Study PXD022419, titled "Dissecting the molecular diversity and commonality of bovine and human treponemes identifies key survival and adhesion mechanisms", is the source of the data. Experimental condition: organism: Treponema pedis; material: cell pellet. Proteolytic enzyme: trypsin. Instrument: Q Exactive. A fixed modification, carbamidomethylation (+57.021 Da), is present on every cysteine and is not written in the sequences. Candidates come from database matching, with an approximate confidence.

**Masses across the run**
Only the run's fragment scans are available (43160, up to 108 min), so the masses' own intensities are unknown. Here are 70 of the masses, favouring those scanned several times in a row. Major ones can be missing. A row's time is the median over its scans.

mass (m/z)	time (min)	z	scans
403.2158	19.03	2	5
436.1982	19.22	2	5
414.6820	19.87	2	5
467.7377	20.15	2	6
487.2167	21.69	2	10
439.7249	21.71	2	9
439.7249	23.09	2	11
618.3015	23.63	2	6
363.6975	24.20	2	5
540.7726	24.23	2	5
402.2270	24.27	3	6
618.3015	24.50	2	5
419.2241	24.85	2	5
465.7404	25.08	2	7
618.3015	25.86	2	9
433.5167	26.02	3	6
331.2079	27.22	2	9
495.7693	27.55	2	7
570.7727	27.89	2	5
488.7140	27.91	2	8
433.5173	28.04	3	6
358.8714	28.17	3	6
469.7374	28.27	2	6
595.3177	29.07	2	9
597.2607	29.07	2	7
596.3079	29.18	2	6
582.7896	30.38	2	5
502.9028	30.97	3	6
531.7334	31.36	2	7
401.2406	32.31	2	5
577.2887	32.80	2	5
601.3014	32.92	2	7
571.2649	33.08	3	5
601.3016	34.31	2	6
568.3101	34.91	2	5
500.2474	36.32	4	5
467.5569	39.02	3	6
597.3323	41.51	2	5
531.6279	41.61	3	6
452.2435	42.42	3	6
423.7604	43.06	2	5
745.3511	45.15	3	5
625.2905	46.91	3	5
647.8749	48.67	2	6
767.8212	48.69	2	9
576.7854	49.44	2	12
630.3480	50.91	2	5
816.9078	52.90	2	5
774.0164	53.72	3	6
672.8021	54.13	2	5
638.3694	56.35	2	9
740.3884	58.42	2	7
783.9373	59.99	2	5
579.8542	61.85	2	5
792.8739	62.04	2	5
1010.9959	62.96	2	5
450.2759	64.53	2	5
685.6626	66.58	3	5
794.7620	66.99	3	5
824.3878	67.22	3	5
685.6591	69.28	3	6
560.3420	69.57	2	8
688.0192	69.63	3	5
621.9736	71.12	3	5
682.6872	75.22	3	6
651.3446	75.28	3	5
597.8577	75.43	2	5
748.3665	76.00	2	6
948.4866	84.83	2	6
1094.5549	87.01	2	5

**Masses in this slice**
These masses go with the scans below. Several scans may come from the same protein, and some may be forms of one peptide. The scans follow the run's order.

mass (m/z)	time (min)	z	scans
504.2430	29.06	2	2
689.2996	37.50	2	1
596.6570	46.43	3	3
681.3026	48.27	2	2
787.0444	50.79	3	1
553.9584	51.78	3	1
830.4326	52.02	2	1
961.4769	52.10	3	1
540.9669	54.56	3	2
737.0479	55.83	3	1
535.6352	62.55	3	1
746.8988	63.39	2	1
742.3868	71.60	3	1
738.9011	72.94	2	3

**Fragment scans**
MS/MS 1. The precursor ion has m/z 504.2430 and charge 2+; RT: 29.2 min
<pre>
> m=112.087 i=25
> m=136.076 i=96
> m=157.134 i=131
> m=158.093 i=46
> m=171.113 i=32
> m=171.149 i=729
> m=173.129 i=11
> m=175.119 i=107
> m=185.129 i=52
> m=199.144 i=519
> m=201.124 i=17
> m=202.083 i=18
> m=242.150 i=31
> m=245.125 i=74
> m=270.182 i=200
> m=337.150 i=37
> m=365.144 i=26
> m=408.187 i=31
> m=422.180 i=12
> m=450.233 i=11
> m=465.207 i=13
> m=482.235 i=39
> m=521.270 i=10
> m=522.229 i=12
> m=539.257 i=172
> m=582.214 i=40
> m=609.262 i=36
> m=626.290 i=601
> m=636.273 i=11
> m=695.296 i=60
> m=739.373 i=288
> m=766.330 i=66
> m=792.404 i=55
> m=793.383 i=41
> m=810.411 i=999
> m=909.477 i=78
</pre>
Possible sequences:
- GALALCSCR, probability 0.90
Source protein: Ion-translocating oxidoreductase complex subunit B (rnfB, A0AAE6IX08, Treponema phagedenis)
Fragment ions: 112.09 = imm. R-NH3, 158.09 = y1-NH3, 175.12 = y1, 242.15 = b3, 422.18 = y3, 582.21 = y4, 695.30 = y5, 766.33 = y6
Further peaks fit a co-eluting peptide: VVALSGGYSR, charge 2, m/z 504.78; its peaks: 199.14 = b2, 270.18 = b3, 482.24 = y4, 539.26 = y5, 626.29 = y6, 739.37 = y7, 810.41 = y8, 909.48 = y9

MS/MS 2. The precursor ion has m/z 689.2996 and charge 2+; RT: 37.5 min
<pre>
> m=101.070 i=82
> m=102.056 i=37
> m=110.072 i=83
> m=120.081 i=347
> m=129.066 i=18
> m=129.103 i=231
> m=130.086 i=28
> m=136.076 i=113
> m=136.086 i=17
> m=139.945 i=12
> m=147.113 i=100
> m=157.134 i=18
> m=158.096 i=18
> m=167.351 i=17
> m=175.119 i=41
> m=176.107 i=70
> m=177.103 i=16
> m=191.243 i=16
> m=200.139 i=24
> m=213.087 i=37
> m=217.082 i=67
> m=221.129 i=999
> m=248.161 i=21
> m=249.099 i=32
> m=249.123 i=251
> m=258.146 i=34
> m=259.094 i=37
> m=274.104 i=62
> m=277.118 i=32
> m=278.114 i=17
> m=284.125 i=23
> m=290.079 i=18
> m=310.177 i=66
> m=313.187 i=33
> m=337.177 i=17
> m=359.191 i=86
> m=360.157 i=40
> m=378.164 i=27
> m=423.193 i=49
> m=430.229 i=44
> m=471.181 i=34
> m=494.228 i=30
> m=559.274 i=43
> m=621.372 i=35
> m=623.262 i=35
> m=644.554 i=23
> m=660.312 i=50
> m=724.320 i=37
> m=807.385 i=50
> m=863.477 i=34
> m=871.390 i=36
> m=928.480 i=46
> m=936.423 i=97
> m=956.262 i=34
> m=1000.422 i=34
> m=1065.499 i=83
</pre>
Possible sequences:
- TFEEFTEAM[Oxidation]EK, probability 0.99
Source protein: Thioredoxin domain-containing protein (TPE_2389, S6A1R6, Treponema pedis)
Fragment ions: 102.06 = imm. E, 120.08 = imm. F, 129.10 = y1-H2O, 130.09 = y1-NH3, 147.11 = y1, 221.13 = a2, 249.12 = b2, 258.15 = y2-H2O, 259.09 = internal-EE, 277.12 = internal-FE, 359.19 = y3-CH4SO, 360.16 = b3-H2O, 378.16 = b3, 423.19 = y3, 430.23 = y4-CH4SO, 494.23 = y4, 559.27 = y5-CH4SO, 623.26 = y5, 724.32 = y6, 807.39 = y7-CH4SO, 871.39 = y7, 1000.42 = y8

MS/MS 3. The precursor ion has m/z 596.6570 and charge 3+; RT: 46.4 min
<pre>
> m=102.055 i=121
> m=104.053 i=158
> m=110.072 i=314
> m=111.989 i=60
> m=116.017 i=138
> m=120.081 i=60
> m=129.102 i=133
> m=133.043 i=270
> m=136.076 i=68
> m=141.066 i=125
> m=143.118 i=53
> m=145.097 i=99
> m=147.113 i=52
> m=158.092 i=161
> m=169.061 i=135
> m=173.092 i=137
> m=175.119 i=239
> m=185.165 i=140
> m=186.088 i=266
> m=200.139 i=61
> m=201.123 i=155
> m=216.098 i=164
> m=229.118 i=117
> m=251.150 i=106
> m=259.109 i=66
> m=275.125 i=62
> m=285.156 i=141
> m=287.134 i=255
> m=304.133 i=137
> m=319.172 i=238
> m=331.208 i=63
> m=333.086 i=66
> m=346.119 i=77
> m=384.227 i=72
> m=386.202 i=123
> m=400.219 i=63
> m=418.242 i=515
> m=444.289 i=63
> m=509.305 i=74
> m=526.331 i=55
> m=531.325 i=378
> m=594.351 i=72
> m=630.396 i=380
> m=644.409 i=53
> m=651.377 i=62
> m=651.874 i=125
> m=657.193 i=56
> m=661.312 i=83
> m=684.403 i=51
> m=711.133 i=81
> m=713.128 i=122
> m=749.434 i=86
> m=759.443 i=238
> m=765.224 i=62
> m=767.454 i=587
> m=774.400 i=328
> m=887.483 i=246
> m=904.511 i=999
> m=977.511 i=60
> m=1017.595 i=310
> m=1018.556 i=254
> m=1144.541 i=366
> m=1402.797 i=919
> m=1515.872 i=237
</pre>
Possible sequences:
- KGNIIASSEEDLIVGSR, probability 0.99
Source protein: Thioredoxin domain-containing protein (TPE_2389, S6A1R6, Treponema pedis)
Fragment ions: 102.06 = imm. E, 158.09 = y1-NH3, 175.12 = y1, 285.16 = internal-GNI, 319.17 = y3, 418.24 = y4, 509.31 = b5-NH3, 526.33 = b5, 531.33 = y5, 644.41 = y6, 684.40 = b7, 759.44 = y7, 1144.54 = b11

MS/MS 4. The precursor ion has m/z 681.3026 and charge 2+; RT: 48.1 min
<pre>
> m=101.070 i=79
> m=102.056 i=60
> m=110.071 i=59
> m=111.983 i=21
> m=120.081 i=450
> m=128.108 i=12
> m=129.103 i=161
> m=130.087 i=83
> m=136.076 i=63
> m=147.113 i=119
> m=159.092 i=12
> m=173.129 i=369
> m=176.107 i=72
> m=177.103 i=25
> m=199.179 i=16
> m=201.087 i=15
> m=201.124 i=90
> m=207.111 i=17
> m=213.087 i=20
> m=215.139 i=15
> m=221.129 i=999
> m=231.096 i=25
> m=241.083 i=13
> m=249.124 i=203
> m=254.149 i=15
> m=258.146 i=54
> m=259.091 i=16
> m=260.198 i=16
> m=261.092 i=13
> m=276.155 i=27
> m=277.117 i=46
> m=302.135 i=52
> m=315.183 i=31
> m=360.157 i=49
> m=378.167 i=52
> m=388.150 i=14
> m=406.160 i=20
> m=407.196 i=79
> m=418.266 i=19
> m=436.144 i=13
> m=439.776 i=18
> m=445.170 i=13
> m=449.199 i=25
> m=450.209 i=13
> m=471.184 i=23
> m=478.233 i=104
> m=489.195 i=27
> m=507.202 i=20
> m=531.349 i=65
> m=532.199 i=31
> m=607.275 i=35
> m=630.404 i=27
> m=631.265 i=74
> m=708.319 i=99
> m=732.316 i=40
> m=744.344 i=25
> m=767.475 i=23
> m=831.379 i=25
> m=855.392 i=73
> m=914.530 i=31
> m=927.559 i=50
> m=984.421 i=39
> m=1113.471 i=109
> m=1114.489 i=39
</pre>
Compared with scan 2, this peptide measures about 15.99 Da lighter. Recurring here: that scan's b2, b3 and y1. Shifted by that mass: scan 2's y3 to 407.20, y4 to 478.23, y5 to 607.28, y6 to 708.32, y7 to 855.39.
Possible sequences:
- TFEEFTEAMEK, probability 0.99
Source protein: Thioredoxin domain-containing protein (TPE_2389, S6A1R6, Treponema pedis)
Fragment ions: 102.06 = imm. E, 120.08 = imm. F, 129.10 = y1-H2O, 130.09 = y1-NH3, 147.11 = y1, 201.09 = internal-EA, 213.09 = internal-TE-H2O, 221.13 = a2, 231.10 = internal-TE, 241.08 = internal-EE-H2O, 249.12 = b2, 258.15 = y2-H2O, 259.09 = internal-EE, 261.09 = internal-ME, 276.16 = y2, 277.12 = internal-FE, 302.14 = internal-TEA, 360.16 = b3-H2O, 378.17 = b3, 388.15 = internal-FEE-H2O, 406.16 = internal-FEE, 407.20 = y3, 449.20 = internal-FTEA, 478.23 = y4, 489.20 = b4-H2O, 507.20 = b4, 607.28 = y5, 708.32 = y6, 855.39 = y7, 984.42 = y8, 1113.47 = y9
Further peaks fit a co-eluting peptide: SISCFHVISALK, charge 2, m/z 681.37; its peaks: 201.12 = b2, 260.20 = y2, 418.27 = y4, 531.35 = y5, 732.32 = b6, 767.48 = y7, 831.38 = b7

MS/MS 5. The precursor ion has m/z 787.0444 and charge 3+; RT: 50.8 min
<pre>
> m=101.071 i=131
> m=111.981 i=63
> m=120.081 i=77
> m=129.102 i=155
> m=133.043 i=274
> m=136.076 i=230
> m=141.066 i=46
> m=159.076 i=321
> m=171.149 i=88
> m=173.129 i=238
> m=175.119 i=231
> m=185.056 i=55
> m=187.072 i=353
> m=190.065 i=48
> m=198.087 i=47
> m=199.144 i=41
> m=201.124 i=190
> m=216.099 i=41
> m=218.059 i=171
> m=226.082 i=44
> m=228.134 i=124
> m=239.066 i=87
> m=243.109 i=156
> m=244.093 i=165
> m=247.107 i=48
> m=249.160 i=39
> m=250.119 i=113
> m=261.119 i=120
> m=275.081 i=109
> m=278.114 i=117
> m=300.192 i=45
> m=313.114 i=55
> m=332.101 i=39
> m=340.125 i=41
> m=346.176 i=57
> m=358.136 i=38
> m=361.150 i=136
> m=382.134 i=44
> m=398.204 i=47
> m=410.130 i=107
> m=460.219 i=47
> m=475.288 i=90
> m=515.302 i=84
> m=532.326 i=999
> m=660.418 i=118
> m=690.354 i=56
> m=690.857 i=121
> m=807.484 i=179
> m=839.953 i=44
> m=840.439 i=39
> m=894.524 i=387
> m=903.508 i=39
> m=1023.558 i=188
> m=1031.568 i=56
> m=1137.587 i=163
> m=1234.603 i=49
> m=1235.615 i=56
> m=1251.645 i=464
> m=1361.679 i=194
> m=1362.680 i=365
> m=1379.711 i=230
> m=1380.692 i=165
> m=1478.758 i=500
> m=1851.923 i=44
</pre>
Possible sequences:
- DAGCNYTVVQNNESFKPLFR, probability 0.98
Source protein: Thioredoxin domain-containing protein (TPE_2389, S6A1R6, Treponema pedis)
Fragment ions: 101.07 = imm. Q, 120.08 = imm. F, 133.04 = imm. C(cam), 136.08 = imm. Y, 159.08 = a2, 171.15 = internal-VV-CO, 173.13 = internal-TV-CO, 175.12 = y1, 187.07 = b2, 190.07 = internal-GC-CO, 199.14 = internal-VV, 201.12 = internal-TV, 216.10 = a3, 218.06 = internal-GC, 226.08 = b3-H2O, 228.13 = internal-VQ, 243.11 = internal-QN, 244.09 = b3, 250.12 = internal-NY-CO, 275.08 = internal-CN, 278.11 = internal-NY, 300.19 = internal-TVV, 332.10 = internal-GCN, 340.13 = internal-NNE-H2O, 358.14 = internal-NNE, 515.30 = y4-NH3, 532.33 = y4, 660.42 = y5, 690.35 = y11++, 807.48 = y6, 839.95 = y14++, 894.52 = y7, 1023.56 = y8, 1137.59 = y9, 1234.60 = y10-NH3, 1235.62 = y10-NH3 isotope, 1251.65 = y10, 1361.68 = y11-H2O, 1362.68 = y11-NH3, 1379.71 = y11, 1478.76 = y12

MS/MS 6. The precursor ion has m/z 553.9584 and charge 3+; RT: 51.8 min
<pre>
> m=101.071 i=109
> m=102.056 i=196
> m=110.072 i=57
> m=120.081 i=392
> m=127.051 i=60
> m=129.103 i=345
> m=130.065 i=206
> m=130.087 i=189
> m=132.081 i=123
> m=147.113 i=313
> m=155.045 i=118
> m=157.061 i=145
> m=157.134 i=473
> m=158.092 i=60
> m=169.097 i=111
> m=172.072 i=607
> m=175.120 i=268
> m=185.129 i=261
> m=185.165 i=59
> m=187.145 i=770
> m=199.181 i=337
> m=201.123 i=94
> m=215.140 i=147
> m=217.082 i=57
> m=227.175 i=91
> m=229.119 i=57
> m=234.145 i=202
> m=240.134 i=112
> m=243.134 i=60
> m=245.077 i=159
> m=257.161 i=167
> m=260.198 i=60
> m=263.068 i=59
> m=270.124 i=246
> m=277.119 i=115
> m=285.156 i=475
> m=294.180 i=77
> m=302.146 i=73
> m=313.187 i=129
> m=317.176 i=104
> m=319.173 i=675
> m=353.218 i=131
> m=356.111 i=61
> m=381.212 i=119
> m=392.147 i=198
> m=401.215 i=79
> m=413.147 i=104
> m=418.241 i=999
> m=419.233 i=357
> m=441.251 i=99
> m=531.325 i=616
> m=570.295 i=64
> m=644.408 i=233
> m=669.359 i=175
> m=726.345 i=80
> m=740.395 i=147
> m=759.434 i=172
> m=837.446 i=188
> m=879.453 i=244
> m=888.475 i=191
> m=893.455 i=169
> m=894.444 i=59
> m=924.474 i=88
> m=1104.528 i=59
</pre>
Relative to scan 3, this peptide measures about 128.10 Da lighter. Recurring here: that scan's y1, y3, y4, y5, y6 and y7.
Possible sequences:
- GNIIASSEEDLIVGSR, probability 0.99
Source protein: Thioredoxin domain-containing protein (TPE_2389, S6A1R6, Treponema pedis)
Fragment ions: 102.06 = imm. E, 155.05 = b2-NH3, 158.09 = y1-NH3, 172.07 = b2, 175.12 = y1, 257.16 = a3, 285.16 = b3, 302.15 = y3-NH3, 319.17 = y3, 381.21 = b4-NH3, 401.22 = y4-NH3, 418.24 = y4, 531.33 = y5, 644.41 = y6, 759.43 = y7, 888.48 = y8
Further peaks fit a co-eluting peptide: ALSPAVEFFK, charge 2, m/z 554.81; its peaks: 147.11 = y1, 185.13 = b2, 294.18 = y2, 441.25 = y3, 570.30 = y4, 669.36 = y5, 740.40 = y6, 837.45 = y7

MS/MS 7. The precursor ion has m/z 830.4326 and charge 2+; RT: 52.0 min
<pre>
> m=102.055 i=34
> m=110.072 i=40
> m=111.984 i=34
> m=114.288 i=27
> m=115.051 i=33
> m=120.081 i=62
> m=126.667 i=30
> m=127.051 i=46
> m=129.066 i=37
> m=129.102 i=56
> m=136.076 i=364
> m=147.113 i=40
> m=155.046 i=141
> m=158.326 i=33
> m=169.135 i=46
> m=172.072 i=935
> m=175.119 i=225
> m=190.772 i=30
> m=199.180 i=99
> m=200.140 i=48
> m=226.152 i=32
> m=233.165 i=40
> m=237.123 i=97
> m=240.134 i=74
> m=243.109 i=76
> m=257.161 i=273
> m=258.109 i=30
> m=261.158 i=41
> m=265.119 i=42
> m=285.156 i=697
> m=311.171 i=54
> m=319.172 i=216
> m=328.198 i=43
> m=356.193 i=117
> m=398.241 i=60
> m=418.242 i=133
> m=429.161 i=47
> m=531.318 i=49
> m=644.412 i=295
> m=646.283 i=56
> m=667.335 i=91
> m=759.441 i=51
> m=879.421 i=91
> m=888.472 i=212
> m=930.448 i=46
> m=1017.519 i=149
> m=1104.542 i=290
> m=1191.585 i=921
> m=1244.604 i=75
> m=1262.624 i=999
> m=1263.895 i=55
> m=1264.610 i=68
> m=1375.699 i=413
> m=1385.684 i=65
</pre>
Same neutral mass as scan 6, at another charge and at about the same time. The peaks in common include that scan's b2, b3, y1, y3, y4, y6, y7 and y8.
Possible sequences:
- GNIIASSEEDLIVGSR, probability 0.99
Source protein: Thioredoxin domain-containing protein (TPE_2389, S6A1R6, Treponema pedis)
Fragment ions: 102.06 = imm. E, 155.05 = b2-NH3, 172.07 = b2, 175.12 = y1, 257.16 = a3, 285.16 = b3, 319.17 = y3, 398.24 = b4, 418.24 = y4, 644.41 = y6, 759.44 = y7, 888.47 = y8, 1017.52 = y9, 1104.54 = y10, 1191.59 = y11, 1244.60 = y12-H2O, 1262.62 = y12, 1375.70 = y13

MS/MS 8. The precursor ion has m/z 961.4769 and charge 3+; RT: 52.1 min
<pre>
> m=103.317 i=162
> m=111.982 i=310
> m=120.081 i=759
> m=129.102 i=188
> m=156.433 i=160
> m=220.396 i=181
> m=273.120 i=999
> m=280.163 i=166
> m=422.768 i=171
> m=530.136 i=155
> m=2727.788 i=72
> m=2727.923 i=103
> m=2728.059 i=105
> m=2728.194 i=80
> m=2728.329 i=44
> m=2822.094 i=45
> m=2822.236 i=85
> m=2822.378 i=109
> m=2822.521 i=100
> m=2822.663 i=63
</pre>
Possible sequences: unknown

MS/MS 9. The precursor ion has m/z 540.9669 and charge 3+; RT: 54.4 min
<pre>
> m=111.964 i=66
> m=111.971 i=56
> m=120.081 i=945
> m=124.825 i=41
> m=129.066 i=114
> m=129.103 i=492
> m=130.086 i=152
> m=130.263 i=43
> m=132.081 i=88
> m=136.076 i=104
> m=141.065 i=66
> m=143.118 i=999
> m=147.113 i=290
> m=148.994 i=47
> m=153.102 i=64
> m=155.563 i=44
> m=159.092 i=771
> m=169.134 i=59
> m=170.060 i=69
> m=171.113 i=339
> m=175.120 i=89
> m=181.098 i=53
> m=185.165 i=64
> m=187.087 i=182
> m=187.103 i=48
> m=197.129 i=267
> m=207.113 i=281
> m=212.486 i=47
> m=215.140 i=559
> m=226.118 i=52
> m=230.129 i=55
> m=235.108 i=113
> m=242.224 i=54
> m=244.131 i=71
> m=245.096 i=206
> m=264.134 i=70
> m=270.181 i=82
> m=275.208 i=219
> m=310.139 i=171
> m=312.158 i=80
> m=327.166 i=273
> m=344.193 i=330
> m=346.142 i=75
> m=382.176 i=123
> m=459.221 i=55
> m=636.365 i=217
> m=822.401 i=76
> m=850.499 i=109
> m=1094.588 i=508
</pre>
Possible sequences:
- GLVAWPM[Oxidation]TIFVDKK, probability 0.99
Source protein: Thioredoxin domain-containing protein (TPE_2389, S6A1R6, Treponema pedis)
Fragment ions: 120.08 = imm. F, 129.10 = y1-H2O, 130.09 = y1-NH3, 143.12 = a2, 147.11 = y1, 153.10 = b2-H2O, 159.09 = imm. W, 171.11 = b2, 197.13 = internal-TI-H2O, 215.14 = internal-TI, 245.10 = internal-PM[Oxidation], 270.18 = b3, 275.21 = y2, 346.14 = internal-PM[Oxidation]T, 636.37 = y5, 850.50 = y7, 1094.59 = y9

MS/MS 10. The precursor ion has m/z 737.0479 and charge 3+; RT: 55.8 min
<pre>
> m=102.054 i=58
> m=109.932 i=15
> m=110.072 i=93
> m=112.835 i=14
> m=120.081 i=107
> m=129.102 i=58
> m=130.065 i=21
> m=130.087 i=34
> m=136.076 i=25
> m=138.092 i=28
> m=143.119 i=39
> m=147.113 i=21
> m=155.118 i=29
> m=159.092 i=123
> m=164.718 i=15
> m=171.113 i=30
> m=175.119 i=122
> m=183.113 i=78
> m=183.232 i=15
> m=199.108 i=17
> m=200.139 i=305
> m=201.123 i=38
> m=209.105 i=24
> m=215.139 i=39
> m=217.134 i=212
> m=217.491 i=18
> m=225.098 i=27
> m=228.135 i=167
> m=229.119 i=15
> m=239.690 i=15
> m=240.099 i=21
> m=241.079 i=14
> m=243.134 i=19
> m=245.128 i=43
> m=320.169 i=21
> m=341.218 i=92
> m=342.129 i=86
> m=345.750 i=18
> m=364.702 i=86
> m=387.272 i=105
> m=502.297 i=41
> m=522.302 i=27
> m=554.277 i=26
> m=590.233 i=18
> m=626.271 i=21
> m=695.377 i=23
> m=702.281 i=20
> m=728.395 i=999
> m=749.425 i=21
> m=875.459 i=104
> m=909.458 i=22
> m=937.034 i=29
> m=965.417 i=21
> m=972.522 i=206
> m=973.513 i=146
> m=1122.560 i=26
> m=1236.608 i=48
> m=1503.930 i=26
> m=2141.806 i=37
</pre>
Possible sequences: unassigned
A peptide near this m/z would explain some peaks: NLILSHACGVGNPFPEDIVR, charge 3, m/z 736.71; its peaks: 175.12 = y1, 228.14 = b2, 341.22 = b3, 387.27 = y3, 502.30 = y4, 728.40 = y6, 875.46 = y7, 909.46 = b8, 1236.61 = b12

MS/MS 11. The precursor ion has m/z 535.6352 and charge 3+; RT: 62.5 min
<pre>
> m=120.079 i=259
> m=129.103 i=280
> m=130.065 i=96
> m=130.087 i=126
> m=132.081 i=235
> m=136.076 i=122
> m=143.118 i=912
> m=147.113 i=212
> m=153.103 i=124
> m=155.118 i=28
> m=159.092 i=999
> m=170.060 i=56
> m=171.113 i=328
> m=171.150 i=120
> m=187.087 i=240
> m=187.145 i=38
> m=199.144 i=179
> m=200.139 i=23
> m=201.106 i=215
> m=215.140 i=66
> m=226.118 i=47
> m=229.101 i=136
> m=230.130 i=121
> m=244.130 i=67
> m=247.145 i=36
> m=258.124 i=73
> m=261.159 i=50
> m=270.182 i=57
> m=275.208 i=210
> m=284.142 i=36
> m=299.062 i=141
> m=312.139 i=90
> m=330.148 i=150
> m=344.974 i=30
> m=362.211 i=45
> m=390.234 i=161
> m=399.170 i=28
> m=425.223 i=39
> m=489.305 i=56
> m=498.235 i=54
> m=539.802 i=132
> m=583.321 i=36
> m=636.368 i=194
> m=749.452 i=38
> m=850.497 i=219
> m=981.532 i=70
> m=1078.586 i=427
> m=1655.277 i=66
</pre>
Against scan 9, this peptide measures about 16.00 Da lighter. The peaks in common include scan 9's b2, b3, y1, y2, y5 and y7. Moved by the same mass: scan 9's y9 to 1078.59.
Possible sequences:
- GLVAWPMTIFVDKK, probability 0.99
Source protein: Thioredoxin domain-containing protein (TPE_2389, S6A1R6, Treponema pedis)
Fragment ions: 120.08 = imm. F, 129.10 = y1-H2O, 130.09 = y1-NH3, 143.12 = a2, 147.11 = y1, 153.10 = b2-H2O, 159.09 = imm. W, 171.11 = b2, 187.15 = internal-TI-CO, 201.11 = internal-PM-CO, 215.14 = internal-TI, 229.10 = internal-PM, 230.13 = internal-AW-CO, 244.13 = internal-DK, 247.15 = internal-FV, 258.12 = internal-AW, 261.16 = internal-IF, 270.18 = b3, 275.21 = y2, 312.14 = internal-PMT-H2O, 330.15 = internal-PMT, 390.23 = y3, 489.31 = y4, 539.80 = y9++, 636.37 = y5, 749.45 = y6, 850.50 = y7, 981.53 = y8, 1078.59 = y9

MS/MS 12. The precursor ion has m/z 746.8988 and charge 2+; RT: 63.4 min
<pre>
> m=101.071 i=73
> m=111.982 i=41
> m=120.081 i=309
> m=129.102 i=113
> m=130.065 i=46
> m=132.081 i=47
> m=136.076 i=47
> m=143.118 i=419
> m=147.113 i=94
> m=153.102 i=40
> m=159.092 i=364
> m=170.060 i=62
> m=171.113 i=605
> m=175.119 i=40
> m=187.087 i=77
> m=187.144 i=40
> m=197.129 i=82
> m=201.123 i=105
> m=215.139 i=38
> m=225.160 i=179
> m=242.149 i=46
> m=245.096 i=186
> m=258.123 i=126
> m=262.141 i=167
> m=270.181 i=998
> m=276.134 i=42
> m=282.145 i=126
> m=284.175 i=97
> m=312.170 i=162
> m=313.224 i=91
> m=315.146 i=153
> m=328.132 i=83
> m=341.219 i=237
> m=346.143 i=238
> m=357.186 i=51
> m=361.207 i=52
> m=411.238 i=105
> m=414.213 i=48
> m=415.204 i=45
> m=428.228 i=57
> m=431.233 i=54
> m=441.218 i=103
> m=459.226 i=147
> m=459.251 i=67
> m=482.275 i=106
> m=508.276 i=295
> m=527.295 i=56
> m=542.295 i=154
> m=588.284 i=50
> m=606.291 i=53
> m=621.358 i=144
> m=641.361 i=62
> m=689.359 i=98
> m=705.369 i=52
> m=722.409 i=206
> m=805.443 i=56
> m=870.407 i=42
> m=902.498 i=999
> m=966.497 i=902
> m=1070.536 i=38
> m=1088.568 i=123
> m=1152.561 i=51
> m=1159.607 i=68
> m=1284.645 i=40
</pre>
Against scan 9, this peptide measures about 128.10 Da lighter. Recurring here: that scan's b2, b3 and y1. Moved by the same mass: that scan's y5 to 508.28 (y4 here), y7 to 722.41 (y6 here), y9 to 966.50 (y8 here).
Possible sequences:
- GLVAWPM[Oxidation]TIFVDK, probability 0.99
Source protein: Thioredoxin domain-containing protein (TPE_2389, S6A1R6, Treponema pedis)
Fragment ions: 120.08 = imm. F, 129.10 = y1-H2O, 143.12 = a2, 147.11 = y1, 153.10 = b2-H2O, 159.09 = imm. W, 171.11 = b2, 187.14 = internal-TI-CO, 197.13 = internal-TI-H2O, 215.14 = internal-TI, 245.10 = internal-PM[Oxidation], 258.12 = internal-AW, 262.14 = y2, 270.18 = b3, 313.22 = a4, 328.13 = internal-PM[Oxidation]T-H2O, 341.22 = b4, 346.14 = internal-PM[Oxidation]T, 361.21 = y3, 459.23 = internal-PM[Oxidation]TI, 508.28 = y4, 527.30 = b5, 621.36 = y5, 722.41 = y6, 805.44 = y7-CH4SO, 902.50 = y8-CH4SO, 966.50 = y8, 1159.61 = y10-CH4SO

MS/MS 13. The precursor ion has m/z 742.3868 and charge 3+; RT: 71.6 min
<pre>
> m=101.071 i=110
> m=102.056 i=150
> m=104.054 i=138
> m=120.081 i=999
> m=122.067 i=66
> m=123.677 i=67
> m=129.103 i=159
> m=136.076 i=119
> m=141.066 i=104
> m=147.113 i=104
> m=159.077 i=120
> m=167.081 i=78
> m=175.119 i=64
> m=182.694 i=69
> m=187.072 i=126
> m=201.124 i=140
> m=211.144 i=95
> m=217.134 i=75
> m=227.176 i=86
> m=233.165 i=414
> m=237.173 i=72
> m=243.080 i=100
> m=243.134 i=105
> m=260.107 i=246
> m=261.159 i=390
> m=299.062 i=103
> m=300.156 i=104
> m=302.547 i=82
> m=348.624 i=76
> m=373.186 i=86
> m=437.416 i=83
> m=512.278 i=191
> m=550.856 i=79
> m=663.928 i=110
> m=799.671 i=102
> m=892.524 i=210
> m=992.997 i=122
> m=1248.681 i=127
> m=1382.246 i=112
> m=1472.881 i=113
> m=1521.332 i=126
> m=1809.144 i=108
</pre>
Possible sequences: unassigned

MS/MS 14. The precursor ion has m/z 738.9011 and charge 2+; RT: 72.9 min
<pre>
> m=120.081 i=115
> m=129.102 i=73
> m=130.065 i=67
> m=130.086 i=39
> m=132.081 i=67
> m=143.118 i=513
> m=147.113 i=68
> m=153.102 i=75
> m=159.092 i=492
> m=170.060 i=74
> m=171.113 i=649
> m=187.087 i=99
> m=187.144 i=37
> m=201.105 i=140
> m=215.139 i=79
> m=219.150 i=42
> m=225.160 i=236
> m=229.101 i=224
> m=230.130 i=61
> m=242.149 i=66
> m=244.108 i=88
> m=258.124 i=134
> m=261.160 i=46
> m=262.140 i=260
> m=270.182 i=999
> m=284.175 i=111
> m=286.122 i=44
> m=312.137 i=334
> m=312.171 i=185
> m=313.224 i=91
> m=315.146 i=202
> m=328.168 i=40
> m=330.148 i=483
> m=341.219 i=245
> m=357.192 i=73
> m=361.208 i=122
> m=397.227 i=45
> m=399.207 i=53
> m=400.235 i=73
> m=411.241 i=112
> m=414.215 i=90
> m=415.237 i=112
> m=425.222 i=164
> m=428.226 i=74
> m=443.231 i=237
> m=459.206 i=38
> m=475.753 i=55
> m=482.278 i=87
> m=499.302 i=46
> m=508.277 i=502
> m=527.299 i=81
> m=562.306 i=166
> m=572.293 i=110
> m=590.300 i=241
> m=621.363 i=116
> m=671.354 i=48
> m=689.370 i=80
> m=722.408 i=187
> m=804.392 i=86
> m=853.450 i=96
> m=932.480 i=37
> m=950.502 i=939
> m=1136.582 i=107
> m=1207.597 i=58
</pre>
Relative to scan 12, the neutral mass is about 16.00 Da lighter. The peaks in common include scan 12's b4, b5, y1, y2, y3, y4, y5 and y6. Moved by the same mass: that scan's y8 to 950.50.
Possible sequences:
- GLVAWPMTIFVDK, probability 0.99
Source protein: Thioredoxin domain-containing protein (TPE_2389, S6A1R6, Treponema pedis)
Fragment ions: 120.08 = imm. F, 129.10 = y1-H2O, 130.09 = y1-NH3, 143.12 = a2, 147.11 = y1, 153.10 = b2-H2O, 159.09 = imm. W, 171.11 = b2, 187.14 = internal-TI-CO, 201.11 = internal-PM-CO, 215.14 = internal-TI, 229.10 = internal-PM, 230.13 = internal-AW-CO, 258.12 = internal-AW, 261.16 = internal-IF, 262.14 = y2, 270.18 = b3, 312.14 = internal-PMT-H2O, 313.22 = a4, 330.15 = internal-PMT, 341.22 = b4, 357.19 = internal-VAW, 361.21 = y3, 443.23 = internal-PMTI, 475.75 = y8++, 499.30 = a5, 508.28 = y4, 527.30 = b5, 590.30 = internal-PMTIF, 621.36 = y5, 689.37 = internal-PMTIFV, 722.41 = y6, 853.45 = y7, 950.50 = y8, 1136.58 = y9

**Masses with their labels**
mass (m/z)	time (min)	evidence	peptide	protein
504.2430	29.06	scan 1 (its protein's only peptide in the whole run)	GALALCSCR	rnfB (rests on one peptide)
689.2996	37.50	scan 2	TFEEFTEAM[Oxidation]EK	Thioredoxin domain-containing protein (S6A1R6)
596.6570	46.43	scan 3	KGNIIASSEEDLIVGSR	Thioredoxin domain-containing protein (S6A1R6)
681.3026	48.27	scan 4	TFEEFTEAMEK	Thioredoxin domain-containing protein (S6A1R6)
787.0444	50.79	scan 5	DAGCNYTVVQNNESFKPLFR	Thioredoxin domain-containing protein (S6A1R6)
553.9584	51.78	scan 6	GNIIASSEEDLIVGSR	Thioredoxin domain-containing protein (S6A1R6)
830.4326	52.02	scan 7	GNIIASSEEDLIVGSR	Thioredoxin domain-containing protein (S6A1R6)
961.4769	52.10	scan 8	unlabelled	-
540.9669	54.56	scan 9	GLVAWPM[Oxidation]TIFVDKK	Thioredoxin domain-containing protein (S6A1R6)
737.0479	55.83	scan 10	unlabelled	-
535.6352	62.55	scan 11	GLVAWPMTIFVDKK	Thioredoxin domain-containing protein (S6A1R6)
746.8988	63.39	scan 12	GLVAWPM[Oxidation]TIFVDK	Thioredoxin domain-containing protein (S6A1R6)
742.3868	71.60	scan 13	unlabelled	-
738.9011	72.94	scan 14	GLVAWPMTIFVDK	Thioredoxin domain-containing protein (S6A1R6)

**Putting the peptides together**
- Scans 2, 3, 4, 5, 6, 7, 9, 11, 12 and 14: 6 peptides of Thioredoxin domain-containing protein (TPE_2389, S6A1R6, Treponema pedis). These scans cover residues 293-353 of its 360 residues.